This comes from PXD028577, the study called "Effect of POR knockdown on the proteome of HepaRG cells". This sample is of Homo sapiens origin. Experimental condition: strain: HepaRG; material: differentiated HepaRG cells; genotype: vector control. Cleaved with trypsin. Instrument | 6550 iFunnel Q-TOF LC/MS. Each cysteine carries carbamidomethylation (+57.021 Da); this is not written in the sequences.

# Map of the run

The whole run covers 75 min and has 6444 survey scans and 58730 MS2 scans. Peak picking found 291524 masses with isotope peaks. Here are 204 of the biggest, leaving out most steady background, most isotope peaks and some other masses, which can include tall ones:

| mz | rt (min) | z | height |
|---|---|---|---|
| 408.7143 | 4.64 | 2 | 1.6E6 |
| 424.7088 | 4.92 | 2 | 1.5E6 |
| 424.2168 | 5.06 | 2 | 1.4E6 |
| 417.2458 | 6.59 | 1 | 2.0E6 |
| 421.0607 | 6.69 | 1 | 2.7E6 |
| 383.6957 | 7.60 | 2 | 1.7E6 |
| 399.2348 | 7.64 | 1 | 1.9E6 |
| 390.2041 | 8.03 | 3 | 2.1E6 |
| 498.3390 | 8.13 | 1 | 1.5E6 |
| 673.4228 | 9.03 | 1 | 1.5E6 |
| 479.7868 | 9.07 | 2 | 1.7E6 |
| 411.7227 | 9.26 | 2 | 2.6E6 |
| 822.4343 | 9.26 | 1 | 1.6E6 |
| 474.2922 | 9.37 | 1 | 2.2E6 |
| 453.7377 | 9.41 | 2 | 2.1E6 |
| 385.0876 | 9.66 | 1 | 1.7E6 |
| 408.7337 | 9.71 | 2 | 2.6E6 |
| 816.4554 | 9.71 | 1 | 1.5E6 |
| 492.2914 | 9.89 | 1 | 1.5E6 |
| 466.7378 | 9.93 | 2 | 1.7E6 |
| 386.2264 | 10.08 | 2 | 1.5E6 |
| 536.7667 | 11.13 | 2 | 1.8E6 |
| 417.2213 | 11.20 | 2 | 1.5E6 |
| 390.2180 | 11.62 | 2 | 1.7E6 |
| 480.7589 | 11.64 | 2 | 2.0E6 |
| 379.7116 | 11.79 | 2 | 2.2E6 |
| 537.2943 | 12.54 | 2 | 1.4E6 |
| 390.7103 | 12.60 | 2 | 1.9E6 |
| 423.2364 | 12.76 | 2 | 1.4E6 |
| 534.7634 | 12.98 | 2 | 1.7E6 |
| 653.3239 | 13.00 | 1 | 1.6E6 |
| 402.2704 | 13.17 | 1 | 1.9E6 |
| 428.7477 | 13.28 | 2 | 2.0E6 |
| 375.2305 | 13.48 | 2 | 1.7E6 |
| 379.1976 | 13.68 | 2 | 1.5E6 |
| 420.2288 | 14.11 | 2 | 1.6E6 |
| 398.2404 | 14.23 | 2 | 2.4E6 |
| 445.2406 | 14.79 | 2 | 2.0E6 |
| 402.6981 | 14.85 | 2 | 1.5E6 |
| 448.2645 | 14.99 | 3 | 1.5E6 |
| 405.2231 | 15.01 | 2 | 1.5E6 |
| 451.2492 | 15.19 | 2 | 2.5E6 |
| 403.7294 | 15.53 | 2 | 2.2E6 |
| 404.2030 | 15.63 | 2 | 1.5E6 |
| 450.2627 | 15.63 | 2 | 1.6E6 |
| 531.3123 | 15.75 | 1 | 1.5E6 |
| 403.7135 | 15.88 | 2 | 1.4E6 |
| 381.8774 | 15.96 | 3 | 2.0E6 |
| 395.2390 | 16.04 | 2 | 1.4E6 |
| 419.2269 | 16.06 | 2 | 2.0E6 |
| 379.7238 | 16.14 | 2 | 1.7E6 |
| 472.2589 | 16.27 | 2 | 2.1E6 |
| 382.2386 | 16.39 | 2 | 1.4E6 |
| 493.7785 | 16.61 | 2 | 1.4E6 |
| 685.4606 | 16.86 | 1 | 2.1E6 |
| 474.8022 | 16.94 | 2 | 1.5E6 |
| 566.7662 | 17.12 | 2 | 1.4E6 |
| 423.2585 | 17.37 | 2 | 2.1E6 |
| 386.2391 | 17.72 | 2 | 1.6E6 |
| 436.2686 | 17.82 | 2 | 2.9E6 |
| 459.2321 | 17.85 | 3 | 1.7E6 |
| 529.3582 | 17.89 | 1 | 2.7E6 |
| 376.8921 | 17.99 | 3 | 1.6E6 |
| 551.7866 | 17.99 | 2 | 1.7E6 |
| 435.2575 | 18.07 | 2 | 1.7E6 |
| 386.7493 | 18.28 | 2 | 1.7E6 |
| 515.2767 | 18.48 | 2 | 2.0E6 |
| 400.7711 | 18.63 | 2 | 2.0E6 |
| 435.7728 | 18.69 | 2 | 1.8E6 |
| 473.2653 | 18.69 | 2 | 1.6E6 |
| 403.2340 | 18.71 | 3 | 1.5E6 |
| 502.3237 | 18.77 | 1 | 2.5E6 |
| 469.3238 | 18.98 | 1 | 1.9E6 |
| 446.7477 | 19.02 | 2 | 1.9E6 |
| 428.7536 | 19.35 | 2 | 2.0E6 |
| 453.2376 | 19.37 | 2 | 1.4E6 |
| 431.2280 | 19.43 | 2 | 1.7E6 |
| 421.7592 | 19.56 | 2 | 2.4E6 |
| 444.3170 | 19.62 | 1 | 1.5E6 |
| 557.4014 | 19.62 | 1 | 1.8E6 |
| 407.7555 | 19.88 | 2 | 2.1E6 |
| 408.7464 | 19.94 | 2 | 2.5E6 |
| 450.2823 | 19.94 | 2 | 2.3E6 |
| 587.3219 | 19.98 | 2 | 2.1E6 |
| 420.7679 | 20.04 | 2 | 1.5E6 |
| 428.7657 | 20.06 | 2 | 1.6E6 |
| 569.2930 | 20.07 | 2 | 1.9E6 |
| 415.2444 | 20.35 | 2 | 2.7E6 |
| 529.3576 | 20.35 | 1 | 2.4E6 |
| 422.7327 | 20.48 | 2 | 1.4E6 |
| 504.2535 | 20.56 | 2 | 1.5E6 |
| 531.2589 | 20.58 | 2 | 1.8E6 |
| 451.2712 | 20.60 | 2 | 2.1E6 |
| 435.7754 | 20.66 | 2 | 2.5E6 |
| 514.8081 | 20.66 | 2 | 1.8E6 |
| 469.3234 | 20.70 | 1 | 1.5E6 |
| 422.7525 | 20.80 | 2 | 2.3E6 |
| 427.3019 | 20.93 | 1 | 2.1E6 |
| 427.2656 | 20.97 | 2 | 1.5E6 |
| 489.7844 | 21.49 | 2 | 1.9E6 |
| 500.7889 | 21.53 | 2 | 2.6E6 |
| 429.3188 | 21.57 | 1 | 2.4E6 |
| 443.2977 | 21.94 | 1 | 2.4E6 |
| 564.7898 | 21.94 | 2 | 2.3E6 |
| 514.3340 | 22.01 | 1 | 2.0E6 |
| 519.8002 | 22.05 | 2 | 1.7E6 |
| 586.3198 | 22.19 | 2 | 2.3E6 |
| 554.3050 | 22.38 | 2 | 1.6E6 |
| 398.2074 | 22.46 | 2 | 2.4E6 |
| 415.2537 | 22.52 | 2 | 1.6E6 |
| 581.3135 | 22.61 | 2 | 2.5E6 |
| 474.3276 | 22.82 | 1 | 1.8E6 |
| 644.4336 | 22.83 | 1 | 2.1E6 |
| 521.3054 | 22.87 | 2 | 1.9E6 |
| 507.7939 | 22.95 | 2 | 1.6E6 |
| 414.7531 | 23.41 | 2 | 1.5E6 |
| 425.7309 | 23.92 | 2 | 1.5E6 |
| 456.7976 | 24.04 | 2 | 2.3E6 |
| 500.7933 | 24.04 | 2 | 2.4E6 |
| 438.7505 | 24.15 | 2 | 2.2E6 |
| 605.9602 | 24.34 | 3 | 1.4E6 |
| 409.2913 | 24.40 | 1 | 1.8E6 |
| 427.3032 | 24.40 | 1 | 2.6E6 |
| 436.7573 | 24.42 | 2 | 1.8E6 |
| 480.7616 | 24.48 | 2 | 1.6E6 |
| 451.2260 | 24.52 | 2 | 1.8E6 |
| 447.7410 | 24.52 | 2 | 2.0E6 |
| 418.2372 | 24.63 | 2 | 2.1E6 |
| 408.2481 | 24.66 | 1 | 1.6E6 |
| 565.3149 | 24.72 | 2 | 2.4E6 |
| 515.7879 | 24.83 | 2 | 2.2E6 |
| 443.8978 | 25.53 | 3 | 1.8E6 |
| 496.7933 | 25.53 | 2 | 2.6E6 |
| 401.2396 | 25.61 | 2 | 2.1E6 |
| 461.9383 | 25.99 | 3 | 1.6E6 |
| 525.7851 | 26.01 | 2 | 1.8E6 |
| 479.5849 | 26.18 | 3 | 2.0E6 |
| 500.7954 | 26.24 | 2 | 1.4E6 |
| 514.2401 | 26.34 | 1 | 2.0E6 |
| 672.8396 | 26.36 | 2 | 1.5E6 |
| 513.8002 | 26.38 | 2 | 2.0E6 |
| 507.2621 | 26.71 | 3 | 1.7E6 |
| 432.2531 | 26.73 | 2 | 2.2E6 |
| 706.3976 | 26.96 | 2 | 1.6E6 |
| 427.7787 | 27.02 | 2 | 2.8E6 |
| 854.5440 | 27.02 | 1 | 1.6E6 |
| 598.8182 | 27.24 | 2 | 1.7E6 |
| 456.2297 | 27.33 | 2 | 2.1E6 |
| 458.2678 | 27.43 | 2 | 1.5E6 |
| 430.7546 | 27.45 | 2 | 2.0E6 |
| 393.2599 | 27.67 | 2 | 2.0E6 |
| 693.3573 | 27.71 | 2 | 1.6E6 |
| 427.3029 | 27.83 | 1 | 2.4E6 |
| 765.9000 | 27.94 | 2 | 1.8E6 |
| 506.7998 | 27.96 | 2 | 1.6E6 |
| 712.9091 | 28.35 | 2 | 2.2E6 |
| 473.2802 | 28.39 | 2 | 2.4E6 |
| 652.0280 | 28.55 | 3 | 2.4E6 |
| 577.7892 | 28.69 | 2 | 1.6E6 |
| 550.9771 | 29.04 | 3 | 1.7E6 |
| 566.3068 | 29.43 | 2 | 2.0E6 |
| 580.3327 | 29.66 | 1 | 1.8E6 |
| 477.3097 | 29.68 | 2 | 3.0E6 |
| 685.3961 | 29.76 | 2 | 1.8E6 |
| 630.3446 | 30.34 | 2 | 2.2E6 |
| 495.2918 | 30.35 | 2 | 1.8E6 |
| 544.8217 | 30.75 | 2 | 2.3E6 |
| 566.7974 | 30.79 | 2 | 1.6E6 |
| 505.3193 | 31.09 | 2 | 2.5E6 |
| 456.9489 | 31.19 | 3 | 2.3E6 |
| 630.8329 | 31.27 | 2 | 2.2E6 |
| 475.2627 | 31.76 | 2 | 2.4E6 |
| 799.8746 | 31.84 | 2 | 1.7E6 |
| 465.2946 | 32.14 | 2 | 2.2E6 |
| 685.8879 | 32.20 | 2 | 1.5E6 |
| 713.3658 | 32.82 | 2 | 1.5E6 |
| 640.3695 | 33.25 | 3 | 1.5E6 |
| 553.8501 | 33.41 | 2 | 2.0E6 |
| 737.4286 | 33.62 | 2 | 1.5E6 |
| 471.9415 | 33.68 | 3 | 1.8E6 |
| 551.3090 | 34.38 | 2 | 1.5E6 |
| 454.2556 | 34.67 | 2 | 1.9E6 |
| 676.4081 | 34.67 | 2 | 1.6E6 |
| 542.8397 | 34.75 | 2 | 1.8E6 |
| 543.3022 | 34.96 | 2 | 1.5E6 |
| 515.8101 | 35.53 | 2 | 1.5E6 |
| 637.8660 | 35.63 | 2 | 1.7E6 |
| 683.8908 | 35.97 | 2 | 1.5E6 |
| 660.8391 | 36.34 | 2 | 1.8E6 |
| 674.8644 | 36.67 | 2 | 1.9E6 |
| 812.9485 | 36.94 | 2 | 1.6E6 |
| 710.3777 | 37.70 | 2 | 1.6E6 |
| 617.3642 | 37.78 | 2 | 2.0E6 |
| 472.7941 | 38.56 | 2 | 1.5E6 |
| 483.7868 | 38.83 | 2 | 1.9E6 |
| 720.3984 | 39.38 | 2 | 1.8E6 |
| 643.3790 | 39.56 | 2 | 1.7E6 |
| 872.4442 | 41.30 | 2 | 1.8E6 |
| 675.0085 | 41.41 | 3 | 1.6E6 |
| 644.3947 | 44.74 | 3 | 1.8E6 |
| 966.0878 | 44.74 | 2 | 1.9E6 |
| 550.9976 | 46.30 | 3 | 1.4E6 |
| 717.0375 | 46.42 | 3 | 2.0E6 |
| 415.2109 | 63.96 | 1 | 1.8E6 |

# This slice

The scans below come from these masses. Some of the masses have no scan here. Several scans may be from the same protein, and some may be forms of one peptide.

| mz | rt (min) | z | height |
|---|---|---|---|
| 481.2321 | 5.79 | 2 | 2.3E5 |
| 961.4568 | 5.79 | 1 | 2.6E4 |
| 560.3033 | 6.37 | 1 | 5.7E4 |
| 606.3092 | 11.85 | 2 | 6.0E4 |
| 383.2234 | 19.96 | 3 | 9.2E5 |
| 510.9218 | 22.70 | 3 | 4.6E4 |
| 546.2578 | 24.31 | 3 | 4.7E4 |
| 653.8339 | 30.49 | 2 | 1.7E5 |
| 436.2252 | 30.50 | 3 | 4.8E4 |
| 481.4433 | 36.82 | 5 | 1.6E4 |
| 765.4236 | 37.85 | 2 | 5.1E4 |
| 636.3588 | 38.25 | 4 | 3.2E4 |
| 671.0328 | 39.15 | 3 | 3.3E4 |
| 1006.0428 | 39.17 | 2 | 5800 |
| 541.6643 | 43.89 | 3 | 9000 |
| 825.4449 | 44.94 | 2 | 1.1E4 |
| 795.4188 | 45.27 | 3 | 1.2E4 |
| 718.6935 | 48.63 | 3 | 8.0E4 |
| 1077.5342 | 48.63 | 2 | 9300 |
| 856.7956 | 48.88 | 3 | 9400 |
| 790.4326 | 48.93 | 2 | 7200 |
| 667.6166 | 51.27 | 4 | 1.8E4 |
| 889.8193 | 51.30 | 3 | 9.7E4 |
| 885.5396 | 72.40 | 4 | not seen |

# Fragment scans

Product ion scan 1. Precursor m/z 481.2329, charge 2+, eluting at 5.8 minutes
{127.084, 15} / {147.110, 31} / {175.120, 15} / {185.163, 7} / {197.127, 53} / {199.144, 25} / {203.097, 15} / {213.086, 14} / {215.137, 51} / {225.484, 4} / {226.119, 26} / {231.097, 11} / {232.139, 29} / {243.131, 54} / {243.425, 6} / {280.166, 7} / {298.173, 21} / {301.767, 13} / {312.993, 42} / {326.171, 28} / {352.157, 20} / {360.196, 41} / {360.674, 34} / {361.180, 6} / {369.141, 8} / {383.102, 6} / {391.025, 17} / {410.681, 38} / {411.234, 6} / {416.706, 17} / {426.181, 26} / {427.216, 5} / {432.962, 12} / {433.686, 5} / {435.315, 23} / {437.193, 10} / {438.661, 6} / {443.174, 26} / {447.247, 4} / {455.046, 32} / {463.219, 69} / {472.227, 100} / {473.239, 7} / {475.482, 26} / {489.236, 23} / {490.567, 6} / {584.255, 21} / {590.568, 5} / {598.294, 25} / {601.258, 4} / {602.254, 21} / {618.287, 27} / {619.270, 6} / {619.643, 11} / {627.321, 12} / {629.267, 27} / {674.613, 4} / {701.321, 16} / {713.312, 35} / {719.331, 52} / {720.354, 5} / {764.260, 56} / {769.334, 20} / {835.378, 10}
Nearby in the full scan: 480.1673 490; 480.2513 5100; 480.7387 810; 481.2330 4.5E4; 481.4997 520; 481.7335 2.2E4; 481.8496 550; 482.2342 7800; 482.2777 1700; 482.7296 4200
Assigned peaks:
y1 +R 175.12
y2 +G 232.14
y3 +Q 360.20
y4 +E 489.24
y5 +E 618.29
y6 +T 719.33
y7++ +L 416.71
b2 +EL 243.13
b5 +TEE 602.25
y5-NH3 601.26
y6-H2O 701.32
b3-H2O 326.17
b5-H2O 584.26
b6-NH3 713.31
b7-H2O 769.33
a2 215.14
p-H2O++ 472.23
Peptide: ELTEEQGR (confidence 0.99)

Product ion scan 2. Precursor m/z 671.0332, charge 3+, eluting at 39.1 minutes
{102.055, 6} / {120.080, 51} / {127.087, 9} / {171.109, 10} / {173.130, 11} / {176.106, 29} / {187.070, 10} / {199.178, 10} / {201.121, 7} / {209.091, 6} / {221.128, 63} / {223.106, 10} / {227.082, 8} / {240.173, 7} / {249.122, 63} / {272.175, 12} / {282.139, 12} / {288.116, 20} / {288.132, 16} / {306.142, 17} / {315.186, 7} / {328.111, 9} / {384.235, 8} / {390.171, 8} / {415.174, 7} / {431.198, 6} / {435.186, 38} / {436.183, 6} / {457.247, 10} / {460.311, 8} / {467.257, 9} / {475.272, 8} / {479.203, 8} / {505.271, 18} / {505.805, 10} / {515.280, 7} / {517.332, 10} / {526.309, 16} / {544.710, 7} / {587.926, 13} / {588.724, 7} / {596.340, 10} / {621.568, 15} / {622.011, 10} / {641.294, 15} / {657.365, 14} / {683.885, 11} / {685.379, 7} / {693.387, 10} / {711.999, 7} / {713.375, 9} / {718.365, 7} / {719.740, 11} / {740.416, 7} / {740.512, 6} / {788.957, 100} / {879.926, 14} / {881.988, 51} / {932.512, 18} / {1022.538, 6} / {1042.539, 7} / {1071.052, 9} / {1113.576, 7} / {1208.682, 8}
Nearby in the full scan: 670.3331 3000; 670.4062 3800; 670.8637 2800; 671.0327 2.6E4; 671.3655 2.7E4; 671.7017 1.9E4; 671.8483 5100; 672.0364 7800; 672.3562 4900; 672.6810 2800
Assigned peaks:
y4 460.31
y5 +G 517.33
y7++ +LH 384.24
y11 1208.68
y13++ +SA 683.89
y14++ +I 740.42
y15++ +P 788.96
y17++ +GE 881.99
y18++ +T 932.51
y18+++ 622.01
b2 +FT 249.12
b3 +G 306.14
b4 +E 435.19
y11-NH3++ 596.34
b3-H2O 288.13
a2 221.13
int(GE) 187.07
int(IS) 201.12
int(TGE) 288.12
imm E 102.06
imm F 120.08
Peptide: FTGEPISAQEALLHGLLSK (confidence 0.99)

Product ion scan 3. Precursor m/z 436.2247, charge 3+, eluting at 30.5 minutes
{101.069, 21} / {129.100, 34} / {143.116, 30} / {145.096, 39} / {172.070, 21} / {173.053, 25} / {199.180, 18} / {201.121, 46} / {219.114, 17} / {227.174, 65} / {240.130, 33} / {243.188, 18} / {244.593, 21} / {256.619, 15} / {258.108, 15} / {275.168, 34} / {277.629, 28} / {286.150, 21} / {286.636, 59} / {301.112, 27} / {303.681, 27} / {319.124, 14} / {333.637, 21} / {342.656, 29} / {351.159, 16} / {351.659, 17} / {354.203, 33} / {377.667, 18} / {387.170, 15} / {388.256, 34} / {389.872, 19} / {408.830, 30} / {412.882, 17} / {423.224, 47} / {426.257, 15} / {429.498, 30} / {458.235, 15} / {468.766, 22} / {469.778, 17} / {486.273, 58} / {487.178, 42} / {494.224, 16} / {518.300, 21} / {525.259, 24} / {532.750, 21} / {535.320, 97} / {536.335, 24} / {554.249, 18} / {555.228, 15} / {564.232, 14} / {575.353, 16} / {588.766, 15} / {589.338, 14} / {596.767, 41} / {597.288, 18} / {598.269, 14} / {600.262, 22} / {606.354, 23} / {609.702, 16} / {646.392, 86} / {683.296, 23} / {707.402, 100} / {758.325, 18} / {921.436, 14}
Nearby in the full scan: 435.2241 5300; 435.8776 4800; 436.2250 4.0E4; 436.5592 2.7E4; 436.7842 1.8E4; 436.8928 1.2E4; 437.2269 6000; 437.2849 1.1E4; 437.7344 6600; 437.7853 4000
Assigned peaks:
y2 +QK 275.17
y3 +L 388.26
y4 +F 535.32
y5 +A 606.35
y5++ 303.68
y6 +T 707.40
y6++ 354.20
b2 +DG 173.05
b3 +Q 301.11
b5 +EG 487.18
b6 +I 600.26
y1-H2O 129.10
y4-NH3 518.30
y5-NH3 589.34
b7-H2O 683.30
imm Q 101.07
Peptide: DGQEGITAFLQK (confidence 0.99)

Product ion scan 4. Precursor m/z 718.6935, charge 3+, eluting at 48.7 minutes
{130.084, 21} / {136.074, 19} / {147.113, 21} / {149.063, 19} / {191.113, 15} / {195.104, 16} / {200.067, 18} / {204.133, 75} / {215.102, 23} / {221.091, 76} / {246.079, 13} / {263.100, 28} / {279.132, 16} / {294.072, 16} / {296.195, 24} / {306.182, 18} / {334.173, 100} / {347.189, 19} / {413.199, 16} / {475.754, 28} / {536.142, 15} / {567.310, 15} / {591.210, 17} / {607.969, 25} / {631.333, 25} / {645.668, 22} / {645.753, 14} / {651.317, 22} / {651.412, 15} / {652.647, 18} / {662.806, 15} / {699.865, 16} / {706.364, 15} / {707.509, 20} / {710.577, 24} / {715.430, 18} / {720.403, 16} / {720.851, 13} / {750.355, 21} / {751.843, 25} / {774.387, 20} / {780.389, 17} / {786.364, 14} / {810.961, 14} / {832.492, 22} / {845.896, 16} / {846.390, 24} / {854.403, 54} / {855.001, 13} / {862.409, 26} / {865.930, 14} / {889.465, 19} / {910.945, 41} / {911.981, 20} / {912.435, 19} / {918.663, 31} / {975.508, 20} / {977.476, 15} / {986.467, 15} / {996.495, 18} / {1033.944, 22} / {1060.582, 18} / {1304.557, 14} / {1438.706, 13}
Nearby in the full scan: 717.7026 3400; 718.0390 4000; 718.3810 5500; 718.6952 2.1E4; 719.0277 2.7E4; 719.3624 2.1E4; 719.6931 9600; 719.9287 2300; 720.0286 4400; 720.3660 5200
Assigned peaks:
y1 +K 147.11
y2 +G 204.13
y5 +YTV 567.31
y13++ 774.39
y14++ +C 854.40
y15++ +I 910.95
b2 +YG 221.09
b3 +I 334.17
y1-NH3 130.08
y12-H2O++ 699.87
y14-NH3++ 845.90
a3 306.18
int(CMED) 536.14
imm Y 136.07
Peptide: YGIICMEDLIHEIYTVGK (confidence 0.90)

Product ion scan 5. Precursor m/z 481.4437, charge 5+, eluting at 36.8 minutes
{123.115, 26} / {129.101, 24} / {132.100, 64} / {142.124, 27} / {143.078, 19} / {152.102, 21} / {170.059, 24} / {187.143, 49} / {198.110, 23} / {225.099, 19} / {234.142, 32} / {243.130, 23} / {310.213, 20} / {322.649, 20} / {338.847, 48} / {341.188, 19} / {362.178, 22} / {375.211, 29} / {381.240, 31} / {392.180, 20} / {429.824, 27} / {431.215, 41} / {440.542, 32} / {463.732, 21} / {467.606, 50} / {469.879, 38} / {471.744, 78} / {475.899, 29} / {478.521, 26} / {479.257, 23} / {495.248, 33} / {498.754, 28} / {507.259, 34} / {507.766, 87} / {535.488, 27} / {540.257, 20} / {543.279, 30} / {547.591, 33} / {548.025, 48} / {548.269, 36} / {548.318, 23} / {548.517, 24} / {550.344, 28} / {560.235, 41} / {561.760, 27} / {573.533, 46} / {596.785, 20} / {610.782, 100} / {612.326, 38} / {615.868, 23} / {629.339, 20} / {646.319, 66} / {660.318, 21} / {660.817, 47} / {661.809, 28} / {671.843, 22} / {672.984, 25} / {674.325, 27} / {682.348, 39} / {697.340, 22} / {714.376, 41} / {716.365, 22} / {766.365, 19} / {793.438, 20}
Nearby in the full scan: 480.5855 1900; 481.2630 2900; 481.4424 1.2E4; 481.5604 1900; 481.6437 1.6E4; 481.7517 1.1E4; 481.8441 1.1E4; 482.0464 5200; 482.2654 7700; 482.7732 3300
Assigned peaks:
y6 714.38
y8++ +DL 471.74
y9++ +A 507.26
b11++ 610.78
b12++ +V 660.32
y1-H2O 129.10
y6-NH3 697.34
y9-NH3++ 498.75
y12-NH3++ 612.33
b3-H2O 310.21
a2 187.14
Peptide: LTLYDIAHTPGVAADLSHIETK with a potassium ion in place of a proton (+37.956 Da); the site is not settled (confidence 0.30)

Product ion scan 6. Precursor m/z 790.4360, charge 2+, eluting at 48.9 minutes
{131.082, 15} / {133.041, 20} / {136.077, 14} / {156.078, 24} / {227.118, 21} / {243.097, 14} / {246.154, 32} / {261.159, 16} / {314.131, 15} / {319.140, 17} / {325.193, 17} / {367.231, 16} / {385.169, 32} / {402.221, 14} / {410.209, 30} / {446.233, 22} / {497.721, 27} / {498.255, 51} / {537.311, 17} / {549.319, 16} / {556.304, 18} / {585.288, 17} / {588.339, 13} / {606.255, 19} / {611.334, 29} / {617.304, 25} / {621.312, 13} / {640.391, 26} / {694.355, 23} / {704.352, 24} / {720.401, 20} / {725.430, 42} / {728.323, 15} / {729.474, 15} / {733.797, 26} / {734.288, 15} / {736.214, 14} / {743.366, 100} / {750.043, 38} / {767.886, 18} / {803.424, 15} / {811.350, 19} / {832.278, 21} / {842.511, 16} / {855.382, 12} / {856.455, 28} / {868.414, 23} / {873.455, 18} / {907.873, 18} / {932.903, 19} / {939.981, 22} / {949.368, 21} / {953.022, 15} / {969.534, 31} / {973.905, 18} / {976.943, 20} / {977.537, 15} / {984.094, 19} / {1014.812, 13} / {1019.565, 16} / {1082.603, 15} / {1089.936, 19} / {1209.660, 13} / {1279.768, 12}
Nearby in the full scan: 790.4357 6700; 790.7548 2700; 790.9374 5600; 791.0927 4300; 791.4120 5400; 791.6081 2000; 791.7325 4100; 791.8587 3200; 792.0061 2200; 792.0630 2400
Assigned peaks:
y4 446.23
y7 +PEA 743.37
y8 +L 856.46
y9 +L 969.53
y10 +L 1082.60
b2 +[Acetyl]-AE 243.10
b3 +A 314.13
b4 +A 385.17
b5 +L 498.26
b6 +L 611.33
Peptide: [Acetyl]-AEAALLLLPEAAAER (confidence 0.99)

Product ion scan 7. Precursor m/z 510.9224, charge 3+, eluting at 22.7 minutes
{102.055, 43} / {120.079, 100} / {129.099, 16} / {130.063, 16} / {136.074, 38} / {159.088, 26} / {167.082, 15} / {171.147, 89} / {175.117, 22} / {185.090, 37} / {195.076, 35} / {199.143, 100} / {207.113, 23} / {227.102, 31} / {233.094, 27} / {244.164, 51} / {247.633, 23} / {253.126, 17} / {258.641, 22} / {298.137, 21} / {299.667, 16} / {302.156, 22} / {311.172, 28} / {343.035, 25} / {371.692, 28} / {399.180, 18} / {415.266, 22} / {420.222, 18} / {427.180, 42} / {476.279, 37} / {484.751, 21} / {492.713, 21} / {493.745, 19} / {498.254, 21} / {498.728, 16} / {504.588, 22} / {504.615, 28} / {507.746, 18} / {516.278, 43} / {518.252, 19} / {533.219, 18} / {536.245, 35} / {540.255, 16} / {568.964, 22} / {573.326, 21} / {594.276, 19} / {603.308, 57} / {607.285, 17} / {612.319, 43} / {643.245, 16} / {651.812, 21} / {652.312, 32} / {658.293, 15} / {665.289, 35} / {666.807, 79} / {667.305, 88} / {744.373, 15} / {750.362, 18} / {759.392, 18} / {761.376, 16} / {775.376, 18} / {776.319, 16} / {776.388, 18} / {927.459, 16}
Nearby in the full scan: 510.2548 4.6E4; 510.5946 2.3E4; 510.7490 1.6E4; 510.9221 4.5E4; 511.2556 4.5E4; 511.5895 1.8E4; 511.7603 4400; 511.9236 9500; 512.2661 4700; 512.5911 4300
Assigned peaks:
y1 +R 175.12
y4 +ETM 536.25
y5 +E 665.29
y11++ 666.81
b2 +VV 199.14
y6-NH3 776.32
y11-NH3++ 658.29
a2 171.15
int(PEA) 298.14
int(PEAE) 427.18
imm E 102.06
y11++ M+1 667.31
Peptide: VVPEAELQEETMR (confidence 0.90)

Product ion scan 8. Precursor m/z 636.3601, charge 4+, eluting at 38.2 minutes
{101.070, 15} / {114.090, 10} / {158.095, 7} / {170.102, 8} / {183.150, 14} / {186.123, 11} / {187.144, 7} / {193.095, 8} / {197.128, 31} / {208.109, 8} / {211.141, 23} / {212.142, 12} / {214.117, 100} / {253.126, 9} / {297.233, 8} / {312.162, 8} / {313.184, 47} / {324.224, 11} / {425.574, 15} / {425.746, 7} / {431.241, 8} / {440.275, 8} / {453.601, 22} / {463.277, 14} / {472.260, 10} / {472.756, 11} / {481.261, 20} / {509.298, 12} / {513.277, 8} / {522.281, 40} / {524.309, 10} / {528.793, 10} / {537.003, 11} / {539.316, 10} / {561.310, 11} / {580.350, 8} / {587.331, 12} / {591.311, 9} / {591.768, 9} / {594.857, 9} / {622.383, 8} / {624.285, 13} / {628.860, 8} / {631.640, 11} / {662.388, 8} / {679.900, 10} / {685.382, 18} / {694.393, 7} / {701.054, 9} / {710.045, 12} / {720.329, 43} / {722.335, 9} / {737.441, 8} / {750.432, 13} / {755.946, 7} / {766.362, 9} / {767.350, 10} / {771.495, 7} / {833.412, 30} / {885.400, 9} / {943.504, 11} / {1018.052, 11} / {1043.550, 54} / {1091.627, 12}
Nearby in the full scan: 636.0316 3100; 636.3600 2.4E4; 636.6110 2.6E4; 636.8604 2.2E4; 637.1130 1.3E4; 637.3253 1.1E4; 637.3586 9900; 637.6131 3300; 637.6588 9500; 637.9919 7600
Assigned peaks:
y4++ 253.13
y6 +SQ 720.33
y7 +I 833.41
y9 +PL 1043.55
y9++ 522.28
b2 +VN 214.12
b3 +V 313.18
b5 +PV 509.30
b6 +I 622.38
b15++ 750.43
y9-H2O++ 513.28
b7-NH3 662.39
b14-NH3++ 685.38
a2 186.12
int(VP) 197.13
int(IP) 211.14
int(IIP) 324.22
int(PLISQ) 539.32
int(PVIGGH) 561.31
imm Q 101.07
Peptide: VNVPVIGGHAGK[Carbamyl]TIIPLISQCTPK (confidence 0.35)

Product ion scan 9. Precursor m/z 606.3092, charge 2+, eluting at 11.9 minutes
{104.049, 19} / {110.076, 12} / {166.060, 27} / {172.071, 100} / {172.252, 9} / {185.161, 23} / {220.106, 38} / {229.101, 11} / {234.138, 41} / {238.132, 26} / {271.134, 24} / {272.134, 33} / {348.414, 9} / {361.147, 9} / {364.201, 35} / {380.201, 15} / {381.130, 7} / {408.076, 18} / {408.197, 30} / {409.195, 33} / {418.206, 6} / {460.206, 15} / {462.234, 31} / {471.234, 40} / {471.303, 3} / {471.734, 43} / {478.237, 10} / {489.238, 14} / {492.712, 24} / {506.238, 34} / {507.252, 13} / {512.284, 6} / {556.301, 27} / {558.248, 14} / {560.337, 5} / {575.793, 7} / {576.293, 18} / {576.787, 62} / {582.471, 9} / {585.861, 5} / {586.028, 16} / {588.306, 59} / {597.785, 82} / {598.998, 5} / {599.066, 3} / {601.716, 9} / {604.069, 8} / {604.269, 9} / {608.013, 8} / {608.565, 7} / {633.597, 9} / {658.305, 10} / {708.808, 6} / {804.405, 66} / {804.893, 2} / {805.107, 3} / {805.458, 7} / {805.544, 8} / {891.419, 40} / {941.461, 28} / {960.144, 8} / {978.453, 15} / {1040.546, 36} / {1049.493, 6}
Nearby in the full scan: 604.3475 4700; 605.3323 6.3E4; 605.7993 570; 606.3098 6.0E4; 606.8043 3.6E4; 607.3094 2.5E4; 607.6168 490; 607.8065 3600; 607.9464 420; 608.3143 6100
Assigned peaks: none
Peptide: none found

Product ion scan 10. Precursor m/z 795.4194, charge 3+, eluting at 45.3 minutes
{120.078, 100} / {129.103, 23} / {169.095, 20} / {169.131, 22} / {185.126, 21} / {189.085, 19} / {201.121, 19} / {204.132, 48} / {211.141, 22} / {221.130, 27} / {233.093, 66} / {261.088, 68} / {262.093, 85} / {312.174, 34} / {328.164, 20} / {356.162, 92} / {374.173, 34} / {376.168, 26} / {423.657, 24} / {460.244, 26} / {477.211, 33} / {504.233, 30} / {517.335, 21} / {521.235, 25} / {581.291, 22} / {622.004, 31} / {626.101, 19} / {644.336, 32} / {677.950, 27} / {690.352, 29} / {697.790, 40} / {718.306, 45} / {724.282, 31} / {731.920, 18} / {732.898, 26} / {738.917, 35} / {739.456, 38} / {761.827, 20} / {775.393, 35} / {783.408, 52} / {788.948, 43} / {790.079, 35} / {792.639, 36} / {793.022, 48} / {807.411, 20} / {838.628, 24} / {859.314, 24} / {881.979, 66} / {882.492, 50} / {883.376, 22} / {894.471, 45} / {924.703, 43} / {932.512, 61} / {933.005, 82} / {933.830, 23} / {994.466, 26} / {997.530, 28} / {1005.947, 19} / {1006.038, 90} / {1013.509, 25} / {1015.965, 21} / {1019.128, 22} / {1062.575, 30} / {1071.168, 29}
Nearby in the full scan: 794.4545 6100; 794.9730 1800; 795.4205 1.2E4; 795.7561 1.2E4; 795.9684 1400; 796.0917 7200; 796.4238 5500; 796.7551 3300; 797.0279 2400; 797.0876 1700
Against scan 2, this peptide measures about 373.16 Da heavier. Shared peaks include that scan's y5, y15++, y17++ and y18++.
Assigned peaks:
y5 517.34
y15++ 788.95
y17++ +GE 881.98
y18++ +T 932.51
y19++ +F 1006.04
y20++ +L 1062.58
b2 +EM 261.09
b3 +L 374.17
b4 +F 521.24
y1-H2O 129.10
y14-NH3++ 731.92
y19-NH3++ 997.53
b3-H2O 356.16
a2 233.09
imm F 120.08
y18++ M+1 933.01
Peptide: EMLFTGEPISAQEALLHGLLSK (confidence 0.90)

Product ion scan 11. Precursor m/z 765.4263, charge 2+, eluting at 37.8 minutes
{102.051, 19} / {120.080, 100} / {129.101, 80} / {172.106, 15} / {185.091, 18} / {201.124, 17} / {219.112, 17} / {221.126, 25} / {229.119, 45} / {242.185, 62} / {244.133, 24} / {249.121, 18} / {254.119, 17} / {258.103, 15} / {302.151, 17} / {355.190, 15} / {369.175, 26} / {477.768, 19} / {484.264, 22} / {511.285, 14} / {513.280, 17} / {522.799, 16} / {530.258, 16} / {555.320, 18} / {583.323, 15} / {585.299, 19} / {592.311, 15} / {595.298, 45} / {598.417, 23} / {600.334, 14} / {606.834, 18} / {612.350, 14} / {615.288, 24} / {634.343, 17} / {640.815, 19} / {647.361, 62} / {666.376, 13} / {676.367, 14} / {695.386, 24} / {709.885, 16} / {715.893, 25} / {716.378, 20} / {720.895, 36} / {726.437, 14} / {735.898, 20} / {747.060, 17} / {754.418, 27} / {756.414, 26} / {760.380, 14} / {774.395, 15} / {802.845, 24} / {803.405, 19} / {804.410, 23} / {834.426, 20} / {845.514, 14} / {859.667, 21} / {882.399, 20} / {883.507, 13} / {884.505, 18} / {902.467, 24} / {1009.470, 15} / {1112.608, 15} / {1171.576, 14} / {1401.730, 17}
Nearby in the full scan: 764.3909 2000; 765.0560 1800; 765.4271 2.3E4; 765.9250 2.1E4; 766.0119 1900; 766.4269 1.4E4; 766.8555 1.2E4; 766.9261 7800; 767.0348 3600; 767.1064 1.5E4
Assigned peaks:
y11 1401.73
b2 +KL 242.19
p-H2O++ 756.41
imm F 120.08
Peptide: KLDLWNFLDIPR (confidence 0.55)

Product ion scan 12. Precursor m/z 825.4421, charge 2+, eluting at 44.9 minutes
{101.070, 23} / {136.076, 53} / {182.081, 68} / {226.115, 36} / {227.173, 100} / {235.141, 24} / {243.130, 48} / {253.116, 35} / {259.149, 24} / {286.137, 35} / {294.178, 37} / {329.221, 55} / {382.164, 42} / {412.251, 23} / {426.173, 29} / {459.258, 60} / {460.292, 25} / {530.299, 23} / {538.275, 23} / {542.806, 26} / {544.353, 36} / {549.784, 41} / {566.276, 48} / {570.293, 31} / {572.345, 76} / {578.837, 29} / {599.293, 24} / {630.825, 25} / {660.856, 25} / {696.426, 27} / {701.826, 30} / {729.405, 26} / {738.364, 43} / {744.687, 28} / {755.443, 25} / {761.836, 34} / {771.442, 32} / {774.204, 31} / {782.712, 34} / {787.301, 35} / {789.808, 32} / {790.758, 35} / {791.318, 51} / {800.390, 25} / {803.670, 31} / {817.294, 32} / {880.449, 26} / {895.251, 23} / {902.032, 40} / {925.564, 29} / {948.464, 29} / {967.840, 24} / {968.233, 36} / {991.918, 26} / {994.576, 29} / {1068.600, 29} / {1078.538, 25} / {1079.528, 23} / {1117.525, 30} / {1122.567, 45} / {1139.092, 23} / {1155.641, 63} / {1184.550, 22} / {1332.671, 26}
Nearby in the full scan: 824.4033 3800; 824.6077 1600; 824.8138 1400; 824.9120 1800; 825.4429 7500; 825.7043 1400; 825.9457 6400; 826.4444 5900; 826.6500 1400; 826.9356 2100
Assigned peaks:
y1 +Y 182.08
y2 +A 253.12
y3 +E 382.16
y5 +AI 566.28
y8 +SIN 880.45
y10 +PT 1078.54
b2 +II 227.17
b4 +TM 459.26
b5 +L 572.35
b11 1155.64
a5 544.35
int(PTS) 286.14
int(INAI) 412.25
imm Y 136.08
Peptide: IITMLPTSINAIEAY (confidence 0.99)

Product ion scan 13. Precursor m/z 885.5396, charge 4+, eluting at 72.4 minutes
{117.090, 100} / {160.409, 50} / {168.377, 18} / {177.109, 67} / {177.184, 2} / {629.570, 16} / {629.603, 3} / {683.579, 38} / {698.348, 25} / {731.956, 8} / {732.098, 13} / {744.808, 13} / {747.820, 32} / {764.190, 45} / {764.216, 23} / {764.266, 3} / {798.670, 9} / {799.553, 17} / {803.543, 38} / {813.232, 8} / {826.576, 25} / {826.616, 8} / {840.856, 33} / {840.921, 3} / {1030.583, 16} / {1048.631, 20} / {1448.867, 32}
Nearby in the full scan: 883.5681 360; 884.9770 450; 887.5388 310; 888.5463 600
Assigned peaks: none
Peptide: none found

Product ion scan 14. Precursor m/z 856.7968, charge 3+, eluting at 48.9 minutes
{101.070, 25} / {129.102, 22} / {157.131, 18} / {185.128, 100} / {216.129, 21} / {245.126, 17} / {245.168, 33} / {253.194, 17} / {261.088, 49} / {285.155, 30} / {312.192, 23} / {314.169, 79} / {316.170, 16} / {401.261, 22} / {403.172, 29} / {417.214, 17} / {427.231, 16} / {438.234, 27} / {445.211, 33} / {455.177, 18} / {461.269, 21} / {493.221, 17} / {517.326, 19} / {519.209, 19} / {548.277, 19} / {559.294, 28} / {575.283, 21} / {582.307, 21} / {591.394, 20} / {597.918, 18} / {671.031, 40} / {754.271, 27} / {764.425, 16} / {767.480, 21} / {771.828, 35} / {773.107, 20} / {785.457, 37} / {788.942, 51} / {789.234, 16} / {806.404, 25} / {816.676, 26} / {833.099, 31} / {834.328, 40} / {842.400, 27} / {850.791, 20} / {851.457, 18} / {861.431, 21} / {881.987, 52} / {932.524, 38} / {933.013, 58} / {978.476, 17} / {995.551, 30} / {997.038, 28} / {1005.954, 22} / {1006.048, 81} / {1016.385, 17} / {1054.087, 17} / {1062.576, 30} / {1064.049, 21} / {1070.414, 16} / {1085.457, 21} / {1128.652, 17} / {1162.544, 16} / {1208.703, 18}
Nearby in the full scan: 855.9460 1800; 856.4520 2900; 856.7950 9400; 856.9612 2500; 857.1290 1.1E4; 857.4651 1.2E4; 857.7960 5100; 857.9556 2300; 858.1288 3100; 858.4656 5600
Compared with scan 10, the neutral mass is about 184.13 Da heavier. Recurring here: scan 10's y5, y15++, y17++, y18++, y19++ and y20++. Moved by the same mass: that scan's b2 to 445.21 (b4 here).
Assigned peaks:
y5 517.33
y7 +LH 767.48
y11 1208.70
y15++ 788.94
y17++ +GE 881.99
y18++ +T 932.52
y19++ +F 1006.05
y20++ +L 1062.58
b2 +AL 185.13
b3 +E 314.17
b4 +M 445.21
b7 +LFT 806.40
y1-H2O 129.10
y19-H2O++ 997.04
y20-NH3++ 1054.09
a2 157.13
a4 417.21
p-H2O+++ 850.79
imm Q 101.07
Peptide: ALEMLFTGEPISAQEALLHGLLSK (confidence 0.90)

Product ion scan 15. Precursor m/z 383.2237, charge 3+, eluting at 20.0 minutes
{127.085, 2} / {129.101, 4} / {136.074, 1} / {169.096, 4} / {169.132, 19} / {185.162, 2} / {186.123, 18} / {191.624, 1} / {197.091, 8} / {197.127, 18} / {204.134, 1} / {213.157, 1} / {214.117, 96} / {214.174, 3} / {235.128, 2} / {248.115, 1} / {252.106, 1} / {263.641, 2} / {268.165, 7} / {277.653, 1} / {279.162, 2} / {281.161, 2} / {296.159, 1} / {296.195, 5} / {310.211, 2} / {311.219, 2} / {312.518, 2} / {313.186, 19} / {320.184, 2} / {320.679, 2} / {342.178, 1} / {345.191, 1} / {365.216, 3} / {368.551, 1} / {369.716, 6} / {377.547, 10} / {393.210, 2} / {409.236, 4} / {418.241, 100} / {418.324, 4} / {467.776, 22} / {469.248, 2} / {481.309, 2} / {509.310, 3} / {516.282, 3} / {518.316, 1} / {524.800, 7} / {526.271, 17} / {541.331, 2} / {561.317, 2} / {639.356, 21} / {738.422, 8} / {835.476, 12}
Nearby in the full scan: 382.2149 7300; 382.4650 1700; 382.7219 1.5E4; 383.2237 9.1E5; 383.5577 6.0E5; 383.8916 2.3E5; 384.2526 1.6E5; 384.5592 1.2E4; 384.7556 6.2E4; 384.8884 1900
Assigned peaks:
y2 +GK 204.13
y5 +GHA 469.25
y5++ 235.13
y6 +G 526.27
y6++ 263.64
y7 +I 639.36
y7++ 320.18
y8 +V 738.42
y8++ 369.72
y9 +P 835.48
y9++ 418.24
y9+++ 279.16
y10++ +V 467.78
y11++ +N 524.80
b2 +VN 214.12
b3 +V 313.19
b5 +PV 509.31
y1-H2O 129.10
y11-NH3++ 516.28
b2-NH3 197.09
b3-NH3 296.16
b4-NH3 393.21
a2 186.12
a5 481.31
p-NH3+++ 377.55
int(VP-CO) 169.13
int(VP) 197.13
int(VI) 213.16
int(GGH) 252.11
int(VPV) 296.20
int(PVI) 310.21
int(PVIGGH) 561.32
Peptide: VNVPVIGGHAGK (confidence 0.99)

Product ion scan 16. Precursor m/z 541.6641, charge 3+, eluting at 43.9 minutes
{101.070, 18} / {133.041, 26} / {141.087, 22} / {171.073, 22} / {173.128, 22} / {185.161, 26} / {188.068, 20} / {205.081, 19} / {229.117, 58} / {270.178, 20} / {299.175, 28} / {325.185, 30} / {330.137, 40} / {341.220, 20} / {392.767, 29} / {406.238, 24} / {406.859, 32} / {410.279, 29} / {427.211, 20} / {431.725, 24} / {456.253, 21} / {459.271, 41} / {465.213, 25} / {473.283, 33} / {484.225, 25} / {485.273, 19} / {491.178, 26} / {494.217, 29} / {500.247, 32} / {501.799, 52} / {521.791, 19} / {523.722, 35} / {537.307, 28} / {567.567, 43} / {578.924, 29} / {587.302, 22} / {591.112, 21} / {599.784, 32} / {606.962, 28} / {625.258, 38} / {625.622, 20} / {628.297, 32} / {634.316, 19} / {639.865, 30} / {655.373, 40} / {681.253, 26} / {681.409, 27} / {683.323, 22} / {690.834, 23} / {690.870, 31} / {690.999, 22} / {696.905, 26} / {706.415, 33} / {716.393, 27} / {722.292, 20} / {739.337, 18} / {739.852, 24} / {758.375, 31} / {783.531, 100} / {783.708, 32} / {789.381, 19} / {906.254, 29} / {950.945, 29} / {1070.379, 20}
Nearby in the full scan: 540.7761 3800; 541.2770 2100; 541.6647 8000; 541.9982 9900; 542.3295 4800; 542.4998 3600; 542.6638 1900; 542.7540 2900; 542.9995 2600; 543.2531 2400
Assigned peaks:
y7 783.53
b3 +VLG 270.18
b4 +A 341.22
b6 +SG 485.27
b8 +GI 655.37
y15-H2O++ 696.91
imm Q 101.07
Peptide: VLGASGGIGQPLSLLLK (confidence 0.25)

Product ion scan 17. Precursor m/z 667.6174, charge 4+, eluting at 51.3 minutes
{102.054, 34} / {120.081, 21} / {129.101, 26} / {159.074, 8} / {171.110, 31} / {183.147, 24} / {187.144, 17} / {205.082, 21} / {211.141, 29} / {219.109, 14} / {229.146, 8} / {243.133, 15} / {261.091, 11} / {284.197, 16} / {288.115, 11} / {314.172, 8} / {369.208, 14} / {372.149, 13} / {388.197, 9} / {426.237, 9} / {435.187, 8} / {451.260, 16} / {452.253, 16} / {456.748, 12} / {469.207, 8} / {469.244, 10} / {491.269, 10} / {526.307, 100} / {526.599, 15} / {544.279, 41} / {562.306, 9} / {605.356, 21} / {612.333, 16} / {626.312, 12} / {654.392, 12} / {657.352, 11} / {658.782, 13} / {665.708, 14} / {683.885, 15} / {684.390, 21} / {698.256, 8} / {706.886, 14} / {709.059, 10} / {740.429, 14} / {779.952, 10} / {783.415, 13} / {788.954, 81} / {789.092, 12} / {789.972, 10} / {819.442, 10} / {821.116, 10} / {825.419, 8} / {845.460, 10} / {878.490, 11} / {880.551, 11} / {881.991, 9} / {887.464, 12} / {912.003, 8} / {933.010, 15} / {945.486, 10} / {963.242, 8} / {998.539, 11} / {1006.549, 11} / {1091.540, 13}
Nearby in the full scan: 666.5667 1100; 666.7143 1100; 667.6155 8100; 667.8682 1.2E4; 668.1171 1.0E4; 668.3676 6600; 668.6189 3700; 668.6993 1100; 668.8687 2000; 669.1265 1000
Relative to scan 14, the neutral mass is about 99.07 Da heavier. Shared peaks include scan 14's y15++ and y17++. Moved by the same mass: scan 14's b2 to 284.20 (b3 here), b4 to 544.28 (b5 here).
Assigned peaks:
y6 654.39
y8 +LL 880.55
y13++ 683.89
y14++ +I 740.43
y15++ +P 788.95
y15+++ 526.31
y17++ +GE 881.99
b2 +VA 171.11
b3 +L 284.20
b5 +EM 544.28
b6 +L 657.35
b10 1091.54
y1-H2O 129.10
y15-H2O++ 779.95
b8-H2O 887.46
int(ALE) 314.17
int(FTGE) 435.19
int(PISAQE) 626.31
imm E 102.05
imm F 120.08
y13++ M+1 684.39
Peptide: VALEMLFTGEPISAQEALLHGLLSK (confidence 0.90)

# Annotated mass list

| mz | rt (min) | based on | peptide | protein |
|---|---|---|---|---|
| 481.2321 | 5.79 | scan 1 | ELTEEQGR | ECHDC3 |
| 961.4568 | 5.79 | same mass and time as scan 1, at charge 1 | ELTEEQGR | ECHDC3 |
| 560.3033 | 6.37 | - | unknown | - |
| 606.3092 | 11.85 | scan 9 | unknown | - |
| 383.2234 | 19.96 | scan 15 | VNVPVIGGHAGK | MDH2 |
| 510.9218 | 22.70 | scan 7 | VVPEAELQEETMR | ECHDC3 |
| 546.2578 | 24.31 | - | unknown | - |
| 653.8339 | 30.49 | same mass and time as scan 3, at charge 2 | DGQEGITAFLQK | ECHDC3 |
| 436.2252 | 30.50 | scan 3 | DGQEGITAFLQK | ECHDC3 |
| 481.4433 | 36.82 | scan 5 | LTLYDIAHTPGVAADLSHIETK with a potassium ion in place of a proton (+37.956 Da) (unlocalised) (only a guess) | MDH2, if the peptide is right |
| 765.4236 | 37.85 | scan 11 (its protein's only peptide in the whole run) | KLDLWNFLDIPR (uncertain) | ARHGEF3, if the peptide is right (rests on one peptide) |
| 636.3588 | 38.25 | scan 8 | VNVPVIGGHAGK[Carbamyl]TIIPLISQCTPK (only a guess) | MDH2, if the peptide is right |
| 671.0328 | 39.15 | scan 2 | FTGEPISAQEALLHGLLSK | ECHDC3 |
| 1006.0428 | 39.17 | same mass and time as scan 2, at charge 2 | FTGEPISAQEALLHGLLSK | ECHDC3 |
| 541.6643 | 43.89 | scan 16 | VLGASGGIGQPLSLLLK (only a guess) | MDH2, if the peptide is right |
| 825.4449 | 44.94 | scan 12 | IITMLPTSINAIEAY | HIBADH |
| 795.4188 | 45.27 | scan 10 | EMLFTGEPISAQEALLHGLLSK | ECHDC3 |
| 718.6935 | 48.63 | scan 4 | YGIICMEDLIHEIYTVGK | RPL7 |
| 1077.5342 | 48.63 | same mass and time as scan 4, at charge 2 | YGIICMEDLIHEIYTVGK | RPL7 |
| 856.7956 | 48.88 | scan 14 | ALEMLFTGEPISAQEALLHGLLSK | ECHDC3 |
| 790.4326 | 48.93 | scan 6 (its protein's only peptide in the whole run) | [Acetyl]-AEAALLLLPEAAAER | COG3 (rests on one peptide) |
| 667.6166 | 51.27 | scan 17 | VALEMLFTGEPISAQEALLHGLLSK | ECHDC3 |
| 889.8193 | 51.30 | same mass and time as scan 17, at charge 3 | VALEMLFTGEPISAQEALLHGLLSK | ECHDC3 |
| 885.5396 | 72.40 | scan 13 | unknown | - |

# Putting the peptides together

- Scans 1, 2, 3, 7, 10, 14 and 17: 7 peptides of Enoyl-CoA hydratase domain-containing protein 3, mitochondrial (ECHDC3, Q96DC8). These scans cover residues 111-118, 198-235 and 282-293 of its 303 residues.